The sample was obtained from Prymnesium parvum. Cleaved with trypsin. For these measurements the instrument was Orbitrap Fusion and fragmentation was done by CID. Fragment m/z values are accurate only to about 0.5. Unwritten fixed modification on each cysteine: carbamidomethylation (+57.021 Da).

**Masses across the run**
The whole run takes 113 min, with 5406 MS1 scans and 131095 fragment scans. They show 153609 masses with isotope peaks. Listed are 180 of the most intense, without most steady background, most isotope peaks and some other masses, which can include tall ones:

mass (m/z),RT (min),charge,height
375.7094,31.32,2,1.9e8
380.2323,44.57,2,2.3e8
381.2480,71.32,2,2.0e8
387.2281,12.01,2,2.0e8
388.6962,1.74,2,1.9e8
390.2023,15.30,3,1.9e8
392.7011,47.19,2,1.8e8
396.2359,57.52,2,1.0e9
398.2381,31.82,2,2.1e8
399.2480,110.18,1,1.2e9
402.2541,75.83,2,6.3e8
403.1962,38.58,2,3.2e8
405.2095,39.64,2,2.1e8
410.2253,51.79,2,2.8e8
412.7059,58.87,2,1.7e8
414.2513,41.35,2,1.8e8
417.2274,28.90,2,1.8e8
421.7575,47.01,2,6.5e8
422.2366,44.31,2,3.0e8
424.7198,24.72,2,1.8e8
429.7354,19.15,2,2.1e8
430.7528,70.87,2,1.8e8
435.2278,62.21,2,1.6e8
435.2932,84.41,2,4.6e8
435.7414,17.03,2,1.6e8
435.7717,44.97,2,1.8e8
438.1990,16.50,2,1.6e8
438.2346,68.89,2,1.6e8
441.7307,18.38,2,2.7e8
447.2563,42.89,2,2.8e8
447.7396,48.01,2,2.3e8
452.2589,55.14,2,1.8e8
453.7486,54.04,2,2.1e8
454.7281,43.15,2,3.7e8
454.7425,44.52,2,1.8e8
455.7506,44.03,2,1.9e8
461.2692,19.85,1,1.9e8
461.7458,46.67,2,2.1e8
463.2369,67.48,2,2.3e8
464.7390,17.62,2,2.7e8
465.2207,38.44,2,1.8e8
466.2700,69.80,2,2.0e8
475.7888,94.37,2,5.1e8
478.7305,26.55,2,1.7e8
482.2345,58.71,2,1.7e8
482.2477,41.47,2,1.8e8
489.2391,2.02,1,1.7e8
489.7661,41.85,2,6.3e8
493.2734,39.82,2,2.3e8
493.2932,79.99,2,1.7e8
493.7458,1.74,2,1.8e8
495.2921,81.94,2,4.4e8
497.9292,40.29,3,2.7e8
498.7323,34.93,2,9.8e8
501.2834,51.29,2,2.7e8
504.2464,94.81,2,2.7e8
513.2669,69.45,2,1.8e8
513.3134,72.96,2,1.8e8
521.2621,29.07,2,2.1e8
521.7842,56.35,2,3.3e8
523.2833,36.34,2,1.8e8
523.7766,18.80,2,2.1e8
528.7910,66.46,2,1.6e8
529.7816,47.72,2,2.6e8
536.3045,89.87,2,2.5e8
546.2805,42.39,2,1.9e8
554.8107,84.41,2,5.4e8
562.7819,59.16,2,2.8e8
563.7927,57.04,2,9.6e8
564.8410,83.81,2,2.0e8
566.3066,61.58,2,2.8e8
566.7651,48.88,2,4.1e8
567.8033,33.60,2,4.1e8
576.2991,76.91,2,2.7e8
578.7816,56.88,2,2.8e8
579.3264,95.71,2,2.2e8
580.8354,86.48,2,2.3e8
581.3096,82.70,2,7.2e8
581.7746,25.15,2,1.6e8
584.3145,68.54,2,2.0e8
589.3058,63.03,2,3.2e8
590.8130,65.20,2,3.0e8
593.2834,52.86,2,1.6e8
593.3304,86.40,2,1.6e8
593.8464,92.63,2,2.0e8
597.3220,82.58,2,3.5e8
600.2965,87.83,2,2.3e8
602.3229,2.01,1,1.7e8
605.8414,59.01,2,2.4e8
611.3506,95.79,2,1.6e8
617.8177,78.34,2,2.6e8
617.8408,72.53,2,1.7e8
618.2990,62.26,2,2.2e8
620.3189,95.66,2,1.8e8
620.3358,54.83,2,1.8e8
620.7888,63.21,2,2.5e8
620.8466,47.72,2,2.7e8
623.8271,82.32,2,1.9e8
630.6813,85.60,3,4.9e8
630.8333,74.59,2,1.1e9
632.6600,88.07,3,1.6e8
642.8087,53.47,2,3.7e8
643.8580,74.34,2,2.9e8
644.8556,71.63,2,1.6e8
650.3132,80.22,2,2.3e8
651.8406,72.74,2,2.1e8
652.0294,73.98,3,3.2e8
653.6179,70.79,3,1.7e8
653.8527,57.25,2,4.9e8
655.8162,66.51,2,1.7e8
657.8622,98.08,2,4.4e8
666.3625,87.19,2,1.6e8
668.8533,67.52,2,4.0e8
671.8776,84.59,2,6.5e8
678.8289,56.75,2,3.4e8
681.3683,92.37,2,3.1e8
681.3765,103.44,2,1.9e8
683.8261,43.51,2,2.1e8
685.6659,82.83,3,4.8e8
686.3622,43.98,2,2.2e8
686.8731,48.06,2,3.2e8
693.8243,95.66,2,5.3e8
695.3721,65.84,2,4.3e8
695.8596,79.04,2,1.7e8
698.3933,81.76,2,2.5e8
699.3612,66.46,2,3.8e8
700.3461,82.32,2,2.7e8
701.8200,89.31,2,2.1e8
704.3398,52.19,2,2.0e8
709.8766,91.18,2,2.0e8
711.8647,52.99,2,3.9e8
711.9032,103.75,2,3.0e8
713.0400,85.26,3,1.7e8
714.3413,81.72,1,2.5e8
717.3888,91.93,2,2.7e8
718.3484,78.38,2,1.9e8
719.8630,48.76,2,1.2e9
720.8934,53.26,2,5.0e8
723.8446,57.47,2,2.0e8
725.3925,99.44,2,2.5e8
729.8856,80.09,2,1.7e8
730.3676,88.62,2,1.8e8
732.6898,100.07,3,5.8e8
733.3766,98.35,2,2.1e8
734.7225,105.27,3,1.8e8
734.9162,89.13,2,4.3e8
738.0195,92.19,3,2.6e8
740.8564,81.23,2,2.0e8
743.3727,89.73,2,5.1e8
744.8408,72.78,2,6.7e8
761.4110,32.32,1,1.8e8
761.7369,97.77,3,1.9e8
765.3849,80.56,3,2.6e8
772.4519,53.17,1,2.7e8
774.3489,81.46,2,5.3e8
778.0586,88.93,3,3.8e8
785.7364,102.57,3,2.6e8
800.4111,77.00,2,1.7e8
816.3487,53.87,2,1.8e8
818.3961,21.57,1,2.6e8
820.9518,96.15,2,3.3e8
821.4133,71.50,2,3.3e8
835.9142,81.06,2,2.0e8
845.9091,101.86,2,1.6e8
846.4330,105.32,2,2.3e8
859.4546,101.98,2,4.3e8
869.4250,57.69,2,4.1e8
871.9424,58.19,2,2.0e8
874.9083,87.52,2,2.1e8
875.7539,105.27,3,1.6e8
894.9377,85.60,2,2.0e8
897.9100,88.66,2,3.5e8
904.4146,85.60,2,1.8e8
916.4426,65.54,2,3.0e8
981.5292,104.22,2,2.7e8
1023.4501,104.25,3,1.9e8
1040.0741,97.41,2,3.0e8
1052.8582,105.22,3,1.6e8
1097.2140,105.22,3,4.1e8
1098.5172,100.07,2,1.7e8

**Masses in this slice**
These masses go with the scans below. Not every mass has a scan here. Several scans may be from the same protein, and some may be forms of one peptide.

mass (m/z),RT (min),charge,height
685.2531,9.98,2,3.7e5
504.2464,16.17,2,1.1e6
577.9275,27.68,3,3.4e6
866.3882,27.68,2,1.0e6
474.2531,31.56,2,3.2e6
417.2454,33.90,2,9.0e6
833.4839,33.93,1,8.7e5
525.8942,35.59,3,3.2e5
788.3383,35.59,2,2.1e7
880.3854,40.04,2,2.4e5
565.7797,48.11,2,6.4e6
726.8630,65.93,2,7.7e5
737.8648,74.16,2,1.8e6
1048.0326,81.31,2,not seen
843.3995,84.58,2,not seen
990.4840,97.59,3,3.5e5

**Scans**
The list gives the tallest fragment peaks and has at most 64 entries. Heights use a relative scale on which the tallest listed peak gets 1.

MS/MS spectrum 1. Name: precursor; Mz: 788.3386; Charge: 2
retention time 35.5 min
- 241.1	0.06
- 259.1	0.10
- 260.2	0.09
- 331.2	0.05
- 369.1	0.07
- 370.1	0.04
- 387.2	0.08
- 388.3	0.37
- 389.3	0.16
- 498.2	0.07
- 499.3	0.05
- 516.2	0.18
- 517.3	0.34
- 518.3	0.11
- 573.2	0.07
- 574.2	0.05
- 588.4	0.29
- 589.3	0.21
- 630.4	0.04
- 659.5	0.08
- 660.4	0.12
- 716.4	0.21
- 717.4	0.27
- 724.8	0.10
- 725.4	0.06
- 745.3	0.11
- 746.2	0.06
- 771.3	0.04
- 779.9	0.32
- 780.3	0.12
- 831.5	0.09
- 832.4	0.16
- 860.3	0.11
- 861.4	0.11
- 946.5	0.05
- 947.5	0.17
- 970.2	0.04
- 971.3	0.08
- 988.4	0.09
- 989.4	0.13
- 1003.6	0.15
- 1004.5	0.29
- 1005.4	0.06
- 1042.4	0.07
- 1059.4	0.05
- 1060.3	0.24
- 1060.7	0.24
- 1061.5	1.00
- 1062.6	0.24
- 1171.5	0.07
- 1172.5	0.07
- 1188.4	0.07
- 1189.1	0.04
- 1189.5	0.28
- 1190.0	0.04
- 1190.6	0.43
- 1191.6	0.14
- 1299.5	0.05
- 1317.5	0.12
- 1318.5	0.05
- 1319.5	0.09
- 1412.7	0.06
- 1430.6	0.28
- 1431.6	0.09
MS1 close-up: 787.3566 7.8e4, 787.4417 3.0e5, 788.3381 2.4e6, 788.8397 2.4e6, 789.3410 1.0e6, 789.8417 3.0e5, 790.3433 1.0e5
Ranked matches:
#1 GAEEEGGDDGAAEGAIK	very high, 99%
What each peak is:
388.3,y4
517.3,y5
588.4,y6
1189.5,y13
1430.6,y15-NH3
1060.7,y12
716.4,y8
516.2,b5
1003.6,y11
745.3,b8
518.3,y5 isotope
860.3,b9
724.8,y15^2
260.2,y2
831.5,y9
1431.6,y15-NH3 isotope
988.4,b11
387.2,b4
1188.4,b13
498.2,b5-H2O
573.2,b6
369.1,b4-H2O
241.1,b3-NH3
746.2,b8 isotope
1059.4,b12
331.2,y3
1299.5,b15-NH3
946.5,y10
630.4,b7

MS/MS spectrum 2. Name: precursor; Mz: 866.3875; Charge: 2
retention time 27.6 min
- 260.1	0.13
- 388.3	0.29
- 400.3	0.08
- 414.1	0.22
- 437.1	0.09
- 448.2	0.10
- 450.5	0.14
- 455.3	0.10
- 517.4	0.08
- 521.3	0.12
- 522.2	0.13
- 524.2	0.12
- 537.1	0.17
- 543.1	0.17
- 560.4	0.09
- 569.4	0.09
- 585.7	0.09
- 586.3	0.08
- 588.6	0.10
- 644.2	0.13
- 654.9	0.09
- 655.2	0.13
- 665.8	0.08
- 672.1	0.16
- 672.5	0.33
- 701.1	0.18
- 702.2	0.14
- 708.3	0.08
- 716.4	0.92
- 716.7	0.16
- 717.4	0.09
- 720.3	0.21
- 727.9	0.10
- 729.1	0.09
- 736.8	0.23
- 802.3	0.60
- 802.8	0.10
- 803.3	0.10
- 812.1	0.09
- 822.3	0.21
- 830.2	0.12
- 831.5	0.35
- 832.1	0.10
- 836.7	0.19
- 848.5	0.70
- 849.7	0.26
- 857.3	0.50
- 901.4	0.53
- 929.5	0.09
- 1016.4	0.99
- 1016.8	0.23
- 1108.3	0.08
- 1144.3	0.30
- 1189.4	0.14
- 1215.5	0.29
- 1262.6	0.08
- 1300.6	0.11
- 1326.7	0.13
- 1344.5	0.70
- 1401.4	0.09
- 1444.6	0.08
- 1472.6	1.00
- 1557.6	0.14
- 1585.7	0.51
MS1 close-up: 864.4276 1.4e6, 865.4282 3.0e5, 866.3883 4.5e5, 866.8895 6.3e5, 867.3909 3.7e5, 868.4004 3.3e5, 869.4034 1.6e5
Relative to scan 1, the neutral mass is about 156.10 Da heavier. Recurring here: scan 1's y2, y4, y5, y6, y8, y9 and y13. Moved by the same mass: scan 1's b4 to 543.1 (b5 here), b5 to 672.5 (b6 here), b6 to 729.1 (b7 here), b8 to 901.4 (b9 here), b9 to 1016.4 (b10 here).
Ranked matches:
#1 RGAEEEGGDDGAAEGAIK	very high, 99%
What each peak is:
1472.6,b16
1016.4,b10
716.4,y8
1344.5,b14
901.4,b9
1585.7,b17
857.3,parent-H2O^2
831.5,y9
672.5,b6
1144.3,b12
1215.5,b13
388.3,y4
414.1,b4
543.1,b5
1557.6,y17-H2O or a17
1189.4,y13
260.1,y2
644.2,a6
655.2,b6-NH3
1300.6,y14-H2O
588.6,y6
1401.4,b15
929.5,y10-NH3
729.1,b7
517.4,y5

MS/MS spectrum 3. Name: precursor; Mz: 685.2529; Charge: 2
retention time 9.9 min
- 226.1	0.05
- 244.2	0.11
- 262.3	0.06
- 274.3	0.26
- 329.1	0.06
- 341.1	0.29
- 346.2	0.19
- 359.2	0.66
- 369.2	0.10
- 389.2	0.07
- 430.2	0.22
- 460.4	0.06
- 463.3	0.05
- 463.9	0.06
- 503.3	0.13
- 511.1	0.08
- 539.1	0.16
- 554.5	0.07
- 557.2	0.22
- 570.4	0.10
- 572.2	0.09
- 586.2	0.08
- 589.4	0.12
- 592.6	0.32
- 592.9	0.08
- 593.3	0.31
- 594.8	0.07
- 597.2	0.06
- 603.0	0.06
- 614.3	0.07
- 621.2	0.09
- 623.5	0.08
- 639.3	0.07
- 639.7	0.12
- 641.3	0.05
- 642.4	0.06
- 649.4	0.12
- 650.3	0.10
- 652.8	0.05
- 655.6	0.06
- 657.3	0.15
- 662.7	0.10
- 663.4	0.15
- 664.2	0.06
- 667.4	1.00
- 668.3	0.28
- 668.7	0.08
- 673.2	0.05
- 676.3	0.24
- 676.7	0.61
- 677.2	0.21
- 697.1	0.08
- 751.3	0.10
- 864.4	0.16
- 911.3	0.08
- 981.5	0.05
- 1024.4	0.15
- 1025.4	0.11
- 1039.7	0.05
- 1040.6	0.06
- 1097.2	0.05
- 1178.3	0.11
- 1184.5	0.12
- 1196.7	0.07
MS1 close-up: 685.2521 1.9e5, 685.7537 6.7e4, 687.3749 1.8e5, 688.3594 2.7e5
Ranked matches:
#1 GQCCNSCNDVR	very high, 99%
What each peak is:
592.6,y9^2
274.3,y2
676.3,parent-H2O^2
346.2,b3
864.4,y7
1024.4,y8
663.4,y5
503.3,y4
1184.5,y9
1178.3,b10-NH3
1025.4,y8 isotope
389.2,y3
329.1,b3-NH3
664.2,y5 isotope

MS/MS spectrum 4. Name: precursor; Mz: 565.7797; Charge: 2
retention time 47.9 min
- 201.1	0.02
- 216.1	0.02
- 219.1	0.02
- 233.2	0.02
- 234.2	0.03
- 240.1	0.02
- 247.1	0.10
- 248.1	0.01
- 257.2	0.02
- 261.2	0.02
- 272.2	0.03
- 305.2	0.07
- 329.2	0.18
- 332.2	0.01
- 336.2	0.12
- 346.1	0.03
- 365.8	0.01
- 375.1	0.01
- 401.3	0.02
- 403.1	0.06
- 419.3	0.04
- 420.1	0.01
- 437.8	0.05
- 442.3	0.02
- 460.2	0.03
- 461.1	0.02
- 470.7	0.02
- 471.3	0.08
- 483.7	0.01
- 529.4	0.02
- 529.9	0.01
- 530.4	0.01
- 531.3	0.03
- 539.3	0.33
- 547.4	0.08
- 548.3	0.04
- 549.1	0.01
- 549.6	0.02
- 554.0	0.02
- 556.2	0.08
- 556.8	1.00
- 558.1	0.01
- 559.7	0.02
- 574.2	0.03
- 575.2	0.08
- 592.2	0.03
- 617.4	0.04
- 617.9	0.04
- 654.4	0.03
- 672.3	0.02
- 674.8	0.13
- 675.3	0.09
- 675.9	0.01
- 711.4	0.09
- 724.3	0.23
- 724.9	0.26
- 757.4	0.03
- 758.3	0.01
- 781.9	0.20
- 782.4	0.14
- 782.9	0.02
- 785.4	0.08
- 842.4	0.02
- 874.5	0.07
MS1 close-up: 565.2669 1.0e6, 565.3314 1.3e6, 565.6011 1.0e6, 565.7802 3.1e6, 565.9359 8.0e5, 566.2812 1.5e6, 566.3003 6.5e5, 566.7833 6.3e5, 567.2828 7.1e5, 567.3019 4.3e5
Ranked matches:
#1 QQYGDPLGPR	very high, 99%
What each peak is:
556.8,parent-H2O^2
539.3,y5
329.2,y3
711.4,y7
575.2,b5-NH3
785.4,b7-NH3
874.5,y8
403.1,b3-NH3
437.8,y8^2
592.2,b5
574.2,b5-H2O
460.2,b4-NH3
272.2,y2
654.4,y6
240.1,b2-NH3
842.4,b8-NH3
672.3,b6-NH3

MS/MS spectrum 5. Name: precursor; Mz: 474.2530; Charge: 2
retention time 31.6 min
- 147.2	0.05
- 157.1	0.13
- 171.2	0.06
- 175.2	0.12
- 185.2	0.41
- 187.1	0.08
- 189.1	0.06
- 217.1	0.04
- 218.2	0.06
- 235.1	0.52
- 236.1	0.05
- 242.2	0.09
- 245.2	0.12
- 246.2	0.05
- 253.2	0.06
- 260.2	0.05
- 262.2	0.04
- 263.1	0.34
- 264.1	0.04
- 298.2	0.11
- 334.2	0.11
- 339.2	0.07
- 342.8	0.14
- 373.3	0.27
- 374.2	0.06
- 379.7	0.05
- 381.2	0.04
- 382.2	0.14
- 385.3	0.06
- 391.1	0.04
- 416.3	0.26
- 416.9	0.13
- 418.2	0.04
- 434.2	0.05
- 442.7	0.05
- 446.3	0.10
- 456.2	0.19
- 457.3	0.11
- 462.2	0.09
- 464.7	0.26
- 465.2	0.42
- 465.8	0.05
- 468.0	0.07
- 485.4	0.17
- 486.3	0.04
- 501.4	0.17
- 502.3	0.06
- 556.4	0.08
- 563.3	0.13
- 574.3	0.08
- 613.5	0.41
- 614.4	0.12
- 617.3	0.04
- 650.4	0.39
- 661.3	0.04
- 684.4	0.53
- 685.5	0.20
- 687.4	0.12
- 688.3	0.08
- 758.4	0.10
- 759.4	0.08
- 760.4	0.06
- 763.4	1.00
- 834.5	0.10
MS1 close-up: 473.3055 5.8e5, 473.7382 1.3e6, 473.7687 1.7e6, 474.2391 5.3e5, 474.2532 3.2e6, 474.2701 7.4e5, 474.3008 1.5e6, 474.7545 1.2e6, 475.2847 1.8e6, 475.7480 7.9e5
Ranked matches:
#1 LALSSEEAK	very high, 99%
What each peak is:
763.4,y7
465.2,parent-H2O^2
185.2,b2
650.4,y6
382.2,y7^2
157.1,a2
563.3,y5
298.2,b3
834.5,y8
385.3,b4
218.2,y2
147.2,y1

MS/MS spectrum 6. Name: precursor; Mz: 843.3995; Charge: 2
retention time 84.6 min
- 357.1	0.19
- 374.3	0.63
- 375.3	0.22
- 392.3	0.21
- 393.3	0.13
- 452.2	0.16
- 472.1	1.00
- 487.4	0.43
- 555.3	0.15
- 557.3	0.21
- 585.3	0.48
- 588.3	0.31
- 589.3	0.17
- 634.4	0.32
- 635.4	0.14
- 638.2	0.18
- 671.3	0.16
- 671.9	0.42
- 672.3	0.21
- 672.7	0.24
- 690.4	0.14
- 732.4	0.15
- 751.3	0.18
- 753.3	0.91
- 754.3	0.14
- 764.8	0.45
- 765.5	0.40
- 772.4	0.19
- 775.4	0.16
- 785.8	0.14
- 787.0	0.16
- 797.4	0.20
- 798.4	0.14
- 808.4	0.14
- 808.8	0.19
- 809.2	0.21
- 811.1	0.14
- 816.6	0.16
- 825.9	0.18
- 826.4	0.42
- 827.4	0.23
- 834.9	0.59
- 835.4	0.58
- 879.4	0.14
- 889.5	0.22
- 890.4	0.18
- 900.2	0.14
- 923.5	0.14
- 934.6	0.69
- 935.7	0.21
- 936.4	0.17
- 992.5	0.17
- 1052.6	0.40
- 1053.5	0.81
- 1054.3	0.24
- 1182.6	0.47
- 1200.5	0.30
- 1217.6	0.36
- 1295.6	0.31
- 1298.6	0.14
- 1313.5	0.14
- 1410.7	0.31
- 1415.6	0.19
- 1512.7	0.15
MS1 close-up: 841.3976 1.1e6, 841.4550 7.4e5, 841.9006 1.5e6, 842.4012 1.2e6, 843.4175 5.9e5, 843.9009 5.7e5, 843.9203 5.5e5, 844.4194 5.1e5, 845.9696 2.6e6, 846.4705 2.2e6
Ranked matches:
#1 YIDLEYDDATIAQR	high, 90%
What each peak is:
374.3,y3
834.9,parent-H2O^2
487.4,y4
1052.6,y9
634.4,b5
588.3,y5
375.3,y3 isotope
889.5,y8
392.3,b3
797.4,b6
635.4,b5 isotope

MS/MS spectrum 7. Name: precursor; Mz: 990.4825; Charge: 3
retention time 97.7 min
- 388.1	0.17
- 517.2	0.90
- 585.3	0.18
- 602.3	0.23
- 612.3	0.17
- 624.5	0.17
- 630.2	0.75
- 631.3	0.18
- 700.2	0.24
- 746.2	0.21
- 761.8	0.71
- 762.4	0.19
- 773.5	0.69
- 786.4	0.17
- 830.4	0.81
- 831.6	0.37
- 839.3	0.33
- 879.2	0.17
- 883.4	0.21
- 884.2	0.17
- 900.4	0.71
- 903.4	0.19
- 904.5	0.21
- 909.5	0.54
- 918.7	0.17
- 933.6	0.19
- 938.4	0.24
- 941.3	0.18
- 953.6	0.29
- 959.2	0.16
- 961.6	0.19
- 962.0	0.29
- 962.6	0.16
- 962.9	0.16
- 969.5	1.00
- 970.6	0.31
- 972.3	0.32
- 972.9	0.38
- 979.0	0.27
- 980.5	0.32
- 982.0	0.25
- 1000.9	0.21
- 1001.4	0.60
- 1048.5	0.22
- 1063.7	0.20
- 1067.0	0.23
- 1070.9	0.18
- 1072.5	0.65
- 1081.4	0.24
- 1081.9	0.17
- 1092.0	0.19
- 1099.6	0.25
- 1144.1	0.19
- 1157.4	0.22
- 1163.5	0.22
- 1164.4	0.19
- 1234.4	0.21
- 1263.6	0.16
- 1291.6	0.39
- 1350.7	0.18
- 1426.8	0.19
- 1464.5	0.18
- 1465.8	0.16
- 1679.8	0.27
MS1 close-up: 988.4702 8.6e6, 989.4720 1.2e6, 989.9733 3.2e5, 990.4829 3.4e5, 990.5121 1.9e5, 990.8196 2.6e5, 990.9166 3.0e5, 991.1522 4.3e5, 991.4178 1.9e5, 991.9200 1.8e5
Ranked matches:
#1 ARLETDSPVPLGIDDVGADSMGPSDVISR	high, 90%
What each peak is:
969.5,b9
830.4,y8
773.5,y7 or b7
1001.4,y20^2
1291.6,y13
970.6,b9 isotope
1163.5,y11
1048.5,y10
1234.4,y12
961.6,y9 or b19^2
1164.4,y11 isotope
1070.9,b21^2

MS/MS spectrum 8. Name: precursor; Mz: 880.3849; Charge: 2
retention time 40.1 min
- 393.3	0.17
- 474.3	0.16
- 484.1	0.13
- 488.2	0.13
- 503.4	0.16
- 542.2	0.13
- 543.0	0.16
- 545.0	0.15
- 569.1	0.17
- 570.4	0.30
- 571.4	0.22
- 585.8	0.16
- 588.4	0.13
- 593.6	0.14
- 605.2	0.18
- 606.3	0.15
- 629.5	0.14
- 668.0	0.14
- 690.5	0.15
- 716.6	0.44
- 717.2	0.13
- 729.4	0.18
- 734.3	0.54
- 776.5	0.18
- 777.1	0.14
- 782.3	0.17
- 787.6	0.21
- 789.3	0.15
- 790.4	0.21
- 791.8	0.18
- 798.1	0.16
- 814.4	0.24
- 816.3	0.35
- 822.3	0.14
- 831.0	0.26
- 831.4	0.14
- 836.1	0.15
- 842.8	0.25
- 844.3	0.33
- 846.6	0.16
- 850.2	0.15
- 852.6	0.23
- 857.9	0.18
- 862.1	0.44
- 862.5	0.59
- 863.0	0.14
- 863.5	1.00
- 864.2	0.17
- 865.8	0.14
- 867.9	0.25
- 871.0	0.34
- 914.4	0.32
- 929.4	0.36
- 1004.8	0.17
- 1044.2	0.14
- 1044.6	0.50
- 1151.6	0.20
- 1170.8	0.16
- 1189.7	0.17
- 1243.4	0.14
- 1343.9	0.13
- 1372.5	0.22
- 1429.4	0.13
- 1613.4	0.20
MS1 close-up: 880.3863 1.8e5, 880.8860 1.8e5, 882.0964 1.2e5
Ranked matches:
#1 [Formyl]-RGAEEEGGDDGAAEGAIK	low, 40%
What each peak is:
1044.6,b10
716.6,y8
929.4,b9
871.0,parent-H2O^2
570.4,y6-H2O
814.4,b8
1372.5,b14
729.4,a7
1189.7,y13
1243.4,b13
831.4,y9
588.4,y6

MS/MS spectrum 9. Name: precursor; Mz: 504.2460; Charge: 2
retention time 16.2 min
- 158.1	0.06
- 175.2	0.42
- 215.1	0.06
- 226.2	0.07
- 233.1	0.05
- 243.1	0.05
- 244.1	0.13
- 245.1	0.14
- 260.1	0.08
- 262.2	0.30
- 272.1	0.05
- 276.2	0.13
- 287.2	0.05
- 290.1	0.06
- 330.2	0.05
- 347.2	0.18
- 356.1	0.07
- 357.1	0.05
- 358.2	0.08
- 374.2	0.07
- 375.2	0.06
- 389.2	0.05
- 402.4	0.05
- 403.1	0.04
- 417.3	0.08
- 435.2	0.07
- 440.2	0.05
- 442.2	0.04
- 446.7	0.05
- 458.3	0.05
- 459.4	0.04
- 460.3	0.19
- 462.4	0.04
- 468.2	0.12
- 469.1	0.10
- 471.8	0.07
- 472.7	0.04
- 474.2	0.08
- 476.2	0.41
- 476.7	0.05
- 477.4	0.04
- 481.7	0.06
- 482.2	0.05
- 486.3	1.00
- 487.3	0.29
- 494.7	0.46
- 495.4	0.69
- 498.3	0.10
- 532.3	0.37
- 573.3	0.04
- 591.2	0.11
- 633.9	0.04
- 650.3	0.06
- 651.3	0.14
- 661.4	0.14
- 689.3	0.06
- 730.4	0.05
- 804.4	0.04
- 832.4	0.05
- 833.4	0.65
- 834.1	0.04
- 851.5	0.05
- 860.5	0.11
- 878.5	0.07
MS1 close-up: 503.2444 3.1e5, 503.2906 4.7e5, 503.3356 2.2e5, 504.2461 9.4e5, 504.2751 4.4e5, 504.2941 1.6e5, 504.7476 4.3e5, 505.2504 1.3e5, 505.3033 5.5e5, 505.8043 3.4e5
Ranked matches: no confident match

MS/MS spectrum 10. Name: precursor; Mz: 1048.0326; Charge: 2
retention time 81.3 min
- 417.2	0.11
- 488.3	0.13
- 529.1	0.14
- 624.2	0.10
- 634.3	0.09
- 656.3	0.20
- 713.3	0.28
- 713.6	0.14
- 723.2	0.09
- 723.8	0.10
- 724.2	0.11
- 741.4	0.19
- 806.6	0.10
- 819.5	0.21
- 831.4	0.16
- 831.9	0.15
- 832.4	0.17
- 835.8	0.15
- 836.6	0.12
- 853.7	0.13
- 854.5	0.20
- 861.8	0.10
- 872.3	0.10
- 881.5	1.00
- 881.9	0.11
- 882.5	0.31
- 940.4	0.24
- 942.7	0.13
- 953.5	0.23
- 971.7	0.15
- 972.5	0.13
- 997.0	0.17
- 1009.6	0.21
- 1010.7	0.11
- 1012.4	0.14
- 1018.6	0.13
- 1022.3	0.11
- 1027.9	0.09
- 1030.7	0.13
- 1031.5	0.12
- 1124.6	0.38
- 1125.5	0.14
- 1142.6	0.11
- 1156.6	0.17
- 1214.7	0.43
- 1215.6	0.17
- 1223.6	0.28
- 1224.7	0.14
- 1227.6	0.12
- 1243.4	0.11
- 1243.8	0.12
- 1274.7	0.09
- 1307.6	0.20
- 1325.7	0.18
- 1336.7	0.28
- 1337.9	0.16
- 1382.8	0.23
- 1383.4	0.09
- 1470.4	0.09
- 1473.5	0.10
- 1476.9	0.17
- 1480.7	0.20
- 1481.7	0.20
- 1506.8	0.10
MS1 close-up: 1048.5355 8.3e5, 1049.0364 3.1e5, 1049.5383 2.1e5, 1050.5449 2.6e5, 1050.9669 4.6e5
Ranked matches:
#1 ISVTEASAIVDQPAGPAANAGR	high, 90%
What each peak is:
881.5,y10
1214.7,b12
1124.6,y12
1336.7,y14
1223.6,y13
713.3,y8
953.5,b10-H2O
1382.8,b14
1009.6,y11
656.3,y7
854.5,b9-H2O
741.4,b8-H2O
1215.6,b12 isotope
1337.9,y14 isotope
971.7,b10
1125.5,y12 isotope
1224.7,y13 isotope
488.3,y5
417.2,y4
1010.7,y11 isotope

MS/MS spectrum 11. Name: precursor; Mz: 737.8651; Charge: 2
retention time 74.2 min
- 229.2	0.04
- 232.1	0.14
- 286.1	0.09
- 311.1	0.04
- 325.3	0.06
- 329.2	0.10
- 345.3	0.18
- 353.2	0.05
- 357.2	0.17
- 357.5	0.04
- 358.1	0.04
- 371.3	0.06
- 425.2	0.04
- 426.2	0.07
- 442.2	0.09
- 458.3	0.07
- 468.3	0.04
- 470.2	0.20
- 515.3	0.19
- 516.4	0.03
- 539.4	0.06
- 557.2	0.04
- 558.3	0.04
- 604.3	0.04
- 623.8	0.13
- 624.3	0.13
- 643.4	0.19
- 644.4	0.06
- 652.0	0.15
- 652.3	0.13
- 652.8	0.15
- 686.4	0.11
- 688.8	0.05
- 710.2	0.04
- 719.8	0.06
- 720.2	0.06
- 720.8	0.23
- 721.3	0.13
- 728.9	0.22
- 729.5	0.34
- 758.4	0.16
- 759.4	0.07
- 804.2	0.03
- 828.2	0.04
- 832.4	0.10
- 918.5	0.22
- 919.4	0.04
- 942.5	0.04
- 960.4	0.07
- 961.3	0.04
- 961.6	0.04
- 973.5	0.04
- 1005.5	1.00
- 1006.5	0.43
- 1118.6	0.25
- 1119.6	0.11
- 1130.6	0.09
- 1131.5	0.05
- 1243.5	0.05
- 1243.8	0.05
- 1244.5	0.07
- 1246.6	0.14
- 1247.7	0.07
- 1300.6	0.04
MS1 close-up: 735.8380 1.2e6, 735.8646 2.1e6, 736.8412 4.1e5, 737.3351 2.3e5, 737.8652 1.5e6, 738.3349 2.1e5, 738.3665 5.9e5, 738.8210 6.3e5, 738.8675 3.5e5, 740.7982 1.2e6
Ranked matches:
#1 VEGAISCDGAGLLGR	very high, 99%
What each peak is:
1005.5,y10
1006.5,y10 isotope
1118.6,y11
728.9,parent-H2O^2
918.5,y9
470.2,b5
643.4,y7
515.3,y5
345.3,y3
357.2,b4
758.4,y8
1246.6,y13
232.1,y2
623.8,y13^2
1119.6,y11 isotope
832.4,b8
329.2,a4
442.2,a5
286.1,b3
1130.6,b12
960.4,b10
458.3,y4
1247.7,y13 isotope
759.4,y8 isotope
644.4,y7 isotope
539.4,b6-H2O
1131.5,b12 isotope
1243.5,b13
919.4,y9 isotope
229.2,b2
961.3,b10 isotope
942.5,b10-H2O
1300.6,b14
557.2,b6
516.4,y5 isotope

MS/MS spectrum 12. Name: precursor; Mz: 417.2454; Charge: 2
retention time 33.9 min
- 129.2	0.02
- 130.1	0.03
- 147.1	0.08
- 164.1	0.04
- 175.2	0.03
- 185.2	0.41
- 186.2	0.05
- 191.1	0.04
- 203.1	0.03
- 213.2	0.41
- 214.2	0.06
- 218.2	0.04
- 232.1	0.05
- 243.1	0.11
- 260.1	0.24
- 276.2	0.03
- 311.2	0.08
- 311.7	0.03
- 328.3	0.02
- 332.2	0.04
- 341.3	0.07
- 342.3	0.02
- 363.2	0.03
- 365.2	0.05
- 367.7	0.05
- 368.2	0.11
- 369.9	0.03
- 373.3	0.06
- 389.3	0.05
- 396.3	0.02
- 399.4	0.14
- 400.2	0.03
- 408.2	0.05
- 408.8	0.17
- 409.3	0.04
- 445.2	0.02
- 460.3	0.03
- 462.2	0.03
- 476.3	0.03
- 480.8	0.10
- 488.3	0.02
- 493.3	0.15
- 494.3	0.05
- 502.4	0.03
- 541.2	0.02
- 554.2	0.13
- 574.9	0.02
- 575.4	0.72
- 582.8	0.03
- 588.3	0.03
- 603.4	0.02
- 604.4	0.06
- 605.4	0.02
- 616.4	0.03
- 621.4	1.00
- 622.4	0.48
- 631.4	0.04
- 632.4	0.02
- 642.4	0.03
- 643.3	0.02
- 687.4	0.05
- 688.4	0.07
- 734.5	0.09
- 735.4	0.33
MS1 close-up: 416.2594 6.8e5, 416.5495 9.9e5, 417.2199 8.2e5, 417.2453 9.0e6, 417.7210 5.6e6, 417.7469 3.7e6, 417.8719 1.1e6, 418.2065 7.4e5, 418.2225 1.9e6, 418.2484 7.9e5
Ranked matches:
#1 VLQQFAK	very high, 99%
What each peak is:
621.4,y5
622.4,y5 isotope
185.2,a2
213.2,b2
493.3,y4
734.5,y6
147.1,y1
341.3,b3
604.4,y5-NH3
494.3,y4 isotope
687.4,b6
365.2,y3
218.2,y2
130.1,y1-NH3
476.3,y4-NH3
616.4,b5
605.4,y5-NH3 isotope
129.2,y1-H2O

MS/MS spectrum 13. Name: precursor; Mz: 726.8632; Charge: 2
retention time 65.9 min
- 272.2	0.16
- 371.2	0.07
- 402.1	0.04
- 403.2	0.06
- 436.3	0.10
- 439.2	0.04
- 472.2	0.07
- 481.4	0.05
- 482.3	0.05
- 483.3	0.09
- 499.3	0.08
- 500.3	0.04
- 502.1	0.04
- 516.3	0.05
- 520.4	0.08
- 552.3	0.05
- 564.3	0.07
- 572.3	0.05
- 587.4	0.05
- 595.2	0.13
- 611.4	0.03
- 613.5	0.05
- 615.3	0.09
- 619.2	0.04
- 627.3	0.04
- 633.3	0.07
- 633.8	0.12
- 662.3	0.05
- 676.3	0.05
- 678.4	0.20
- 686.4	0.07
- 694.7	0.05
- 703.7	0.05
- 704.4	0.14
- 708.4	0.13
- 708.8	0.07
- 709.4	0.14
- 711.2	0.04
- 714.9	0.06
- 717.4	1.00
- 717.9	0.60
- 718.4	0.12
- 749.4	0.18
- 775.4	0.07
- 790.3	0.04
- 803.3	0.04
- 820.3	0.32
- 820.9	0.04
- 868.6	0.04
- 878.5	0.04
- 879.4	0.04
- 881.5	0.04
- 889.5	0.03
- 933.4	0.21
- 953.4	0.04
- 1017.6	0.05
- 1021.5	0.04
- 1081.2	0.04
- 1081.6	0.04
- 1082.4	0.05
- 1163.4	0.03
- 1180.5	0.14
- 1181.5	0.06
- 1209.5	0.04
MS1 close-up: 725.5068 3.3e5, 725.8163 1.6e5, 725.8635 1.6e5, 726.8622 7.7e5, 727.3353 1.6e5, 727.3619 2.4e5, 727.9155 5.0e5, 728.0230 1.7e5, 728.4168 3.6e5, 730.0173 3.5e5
Ranked matches:
#1 VSYGLLAANQCTR	very high, 99%
What each peak is:
717.4,parent-H2O^2
820.3,y7
933.4,y8
678.4,y5
749.4,y6
704.4,b7
633.8,y11^2
436.3,y3
615.3,b6-H2O
520.4,b5
564.3,y4
633.3,b6
686.4,b7-H2O
775.4,b8
1017.6,b10
803.3,y7-NH3
889.5,b9

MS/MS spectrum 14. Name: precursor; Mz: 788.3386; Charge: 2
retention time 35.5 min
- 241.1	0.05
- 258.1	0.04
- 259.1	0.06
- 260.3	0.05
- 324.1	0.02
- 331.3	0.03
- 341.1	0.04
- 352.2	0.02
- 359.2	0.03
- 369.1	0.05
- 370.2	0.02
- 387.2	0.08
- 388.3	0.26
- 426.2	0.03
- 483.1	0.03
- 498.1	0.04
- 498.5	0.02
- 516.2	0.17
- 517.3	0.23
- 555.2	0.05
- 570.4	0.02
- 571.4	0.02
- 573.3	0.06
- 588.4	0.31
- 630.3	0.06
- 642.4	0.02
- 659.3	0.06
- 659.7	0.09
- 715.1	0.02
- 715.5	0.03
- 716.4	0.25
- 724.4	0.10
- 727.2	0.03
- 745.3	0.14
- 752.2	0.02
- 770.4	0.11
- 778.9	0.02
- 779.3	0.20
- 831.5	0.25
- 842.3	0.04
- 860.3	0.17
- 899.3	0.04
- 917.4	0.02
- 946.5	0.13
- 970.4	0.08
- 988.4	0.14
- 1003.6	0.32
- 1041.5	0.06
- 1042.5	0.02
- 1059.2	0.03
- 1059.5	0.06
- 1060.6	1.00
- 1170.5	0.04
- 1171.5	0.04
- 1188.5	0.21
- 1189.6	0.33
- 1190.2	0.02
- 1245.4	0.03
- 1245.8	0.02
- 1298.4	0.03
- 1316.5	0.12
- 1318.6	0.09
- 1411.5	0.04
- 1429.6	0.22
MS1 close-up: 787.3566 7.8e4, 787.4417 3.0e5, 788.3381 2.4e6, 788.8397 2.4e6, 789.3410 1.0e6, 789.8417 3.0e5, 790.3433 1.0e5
The same precursor as scan 1 and at about the same time. Shared peaks include that scan's y6, y8, y9, y10, y11, y12, y13 and y15^2.
Ranked matches:
#1 GAEEEGGDDGAAEGAIK	very high, 99%
What each peak is:
1060.6,y12
1189.6,y13
1003.6,y11
588.4,y6
388.3,y4
716.4,y8
831.5,y9
517.3,y5
1429.6,b16
1188.5,b13
779.3,parent-H2O^2
860.3,b9
516.2,b5
988.4,b11
745.3,b8
946.5,y10
1316.5,b15
724.4,y15^2
659.7,y14^2
1318.6,y14
387.2,b4
970.4,b11-H2O
573.3,b6
1059.5,b12
1041.5,b12-H2O
659.3,y7
630.3,b7
555.2,b6-H2O
369.1,b4-H2O
260.3,y2
1170.5,b13-H2O
842.3,b9-H2O
258.1,b3
498.1,b5-H2O
899.3,b10-H2O
331.3,y3
727.2,b8-H2O
1245.4,b14
359.2,a4
917.4,b10
571.4,y6-NH3
642.4,y7-NH3
570.4,y6-H2O

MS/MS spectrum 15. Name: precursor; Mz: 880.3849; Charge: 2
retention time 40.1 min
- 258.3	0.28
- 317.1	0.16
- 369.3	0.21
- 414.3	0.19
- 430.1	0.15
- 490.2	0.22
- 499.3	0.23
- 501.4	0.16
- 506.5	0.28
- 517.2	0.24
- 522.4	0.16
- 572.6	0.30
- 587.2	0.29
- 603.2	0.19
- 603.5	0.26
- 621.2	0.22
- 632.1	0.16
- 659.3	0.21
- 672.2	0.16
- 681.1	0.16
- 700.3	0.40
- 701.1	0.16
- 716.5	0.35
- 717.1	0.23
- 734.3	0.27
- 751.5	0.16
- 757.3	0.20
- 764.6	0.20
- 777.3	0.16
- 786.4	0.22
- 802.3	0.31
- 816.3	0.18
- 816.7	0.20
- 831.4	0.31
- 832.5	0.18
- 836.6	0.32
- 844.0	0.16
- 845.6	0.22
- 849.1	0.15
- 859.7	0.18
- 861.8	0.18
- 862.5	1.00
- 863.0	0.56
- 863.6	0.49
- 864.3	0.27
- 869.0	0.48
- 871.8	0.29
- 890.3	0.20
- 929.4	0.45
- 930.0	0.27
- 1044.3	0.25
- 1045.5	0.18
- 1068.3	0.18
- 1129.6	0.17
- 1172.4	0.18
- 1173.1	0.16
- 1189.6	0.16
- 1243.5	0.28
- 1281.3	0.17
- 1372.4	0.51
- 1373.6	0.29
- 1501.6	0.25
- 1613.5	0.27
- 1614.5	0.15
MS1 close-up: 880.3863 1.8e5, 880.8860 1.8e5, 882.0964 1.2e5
Ranked matches: no reliable match

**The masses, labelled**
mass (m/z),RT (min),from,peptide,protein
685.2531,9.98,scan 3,GQCCNSCNDVR,Endoplasmic reticulum vesicle transporter C-terminal domain-containing protein (A0AB34JHL6)
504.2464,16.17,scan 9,not assigned,-
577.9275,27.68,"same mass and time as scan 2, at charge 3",RGAEEEGGDDGAAEGAIK,Nucleosome assembly protein (A0AB34IVX3)
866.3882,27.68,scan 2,RGAEEEGGDDGAAEGAIK,Nucleosome assembly protein (A0AB34IVX3)
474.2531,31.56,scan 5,LALSSEEAK,Inositol-pentakisphosphate 2-kinase (A0AB34K7F4)
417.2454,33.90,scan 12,VLQQFAK,Translocon-associated protein subunit alpha (A0AB34ILE1)
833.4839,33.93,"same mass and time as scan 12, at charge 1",VLQQFAK,Translocon-associated protein subunit alpha (A0AB34ILE1)
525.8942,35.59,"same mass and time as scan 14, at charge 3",GAEEEGGDDGAAEGAIK,Nucleosome assembly protein (A0AB34IVX3)
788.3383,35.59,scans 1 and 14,GAEEEGGDDGAAEGAIK,Nucleosome assembly protein (A0AB34IVX3)
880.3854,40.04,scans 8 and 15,[Formyl]-RGAEEEGGDDGAAEGAIK (only a guess),"Nucleosome assembly protein (A0AB34IVX3), if the peptide is right"
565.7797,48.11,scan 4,QQYGDPLGPR,Translocon-associated protein subunit alpha (A0AB34ILE1)
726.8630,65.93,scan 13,VSYGLLAANQCTR,ubiquitinyl hydrolase 1 (A0AB34K224)
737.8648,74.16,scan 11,VEGAISCDGAGLLGR,Inositol-pentakisphosphate 2-kinase (A0AB34K7F4)
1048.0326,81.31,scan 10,ISVTEASAIVDQPAGPAANAGR,ubiquitinyl hydrolase 1 (A0AB34K224)
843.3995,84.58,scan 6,YIDLEYDDATIAQR,Endoplasmic reticulum vesicle transporter C-terminal domain-containing protein (A0AB34JHL6)
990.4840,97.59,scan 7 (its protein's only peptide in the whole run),ARLETDSPVPLGIDDVGADSMGPSDVISR,Lipoprotein (A0AB34J2Q5) (rests on one peptide)

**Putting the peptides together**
- Scans 1, 2 and 14: 2 peptides of Nucleosome assembly protein (AB1Y20_007743, A0AB34IVX3). These scans cover residues 9-26 of its 97 residues. Scan 8 may belong here too.
- Scans 3 and 6: 2 peptides of Endoplasmic reticulum vesicle transporter C-terminal domain-containing protein (AB1Y20_021976, A0AB34JHL6). These scans cover residues 130-143 and 163-173 of its 395 residues.
- Scans 4 and 12: 2 peptides of Translocon-associated protein subunit alpha (AB1Y20_013325, A0AB34ILE1). These scans cover residues 123-139 of its 262 residues.
- Scans 5 and 11: 2 peptides of Inositol-pentakisphosphate 2-kinase (AB1Y20_010248, A0AB34K7F4). These scans cover residues 179-193 and 201-209 of its 232 residues.
- Scans 10 and 13: 2 peptides of ubiquitinyl hydrolase 1 (AB1Y20_015829, A0AB34K224). These scans cover residues 2531-2552 and 3106-3118 of its 4519 residues.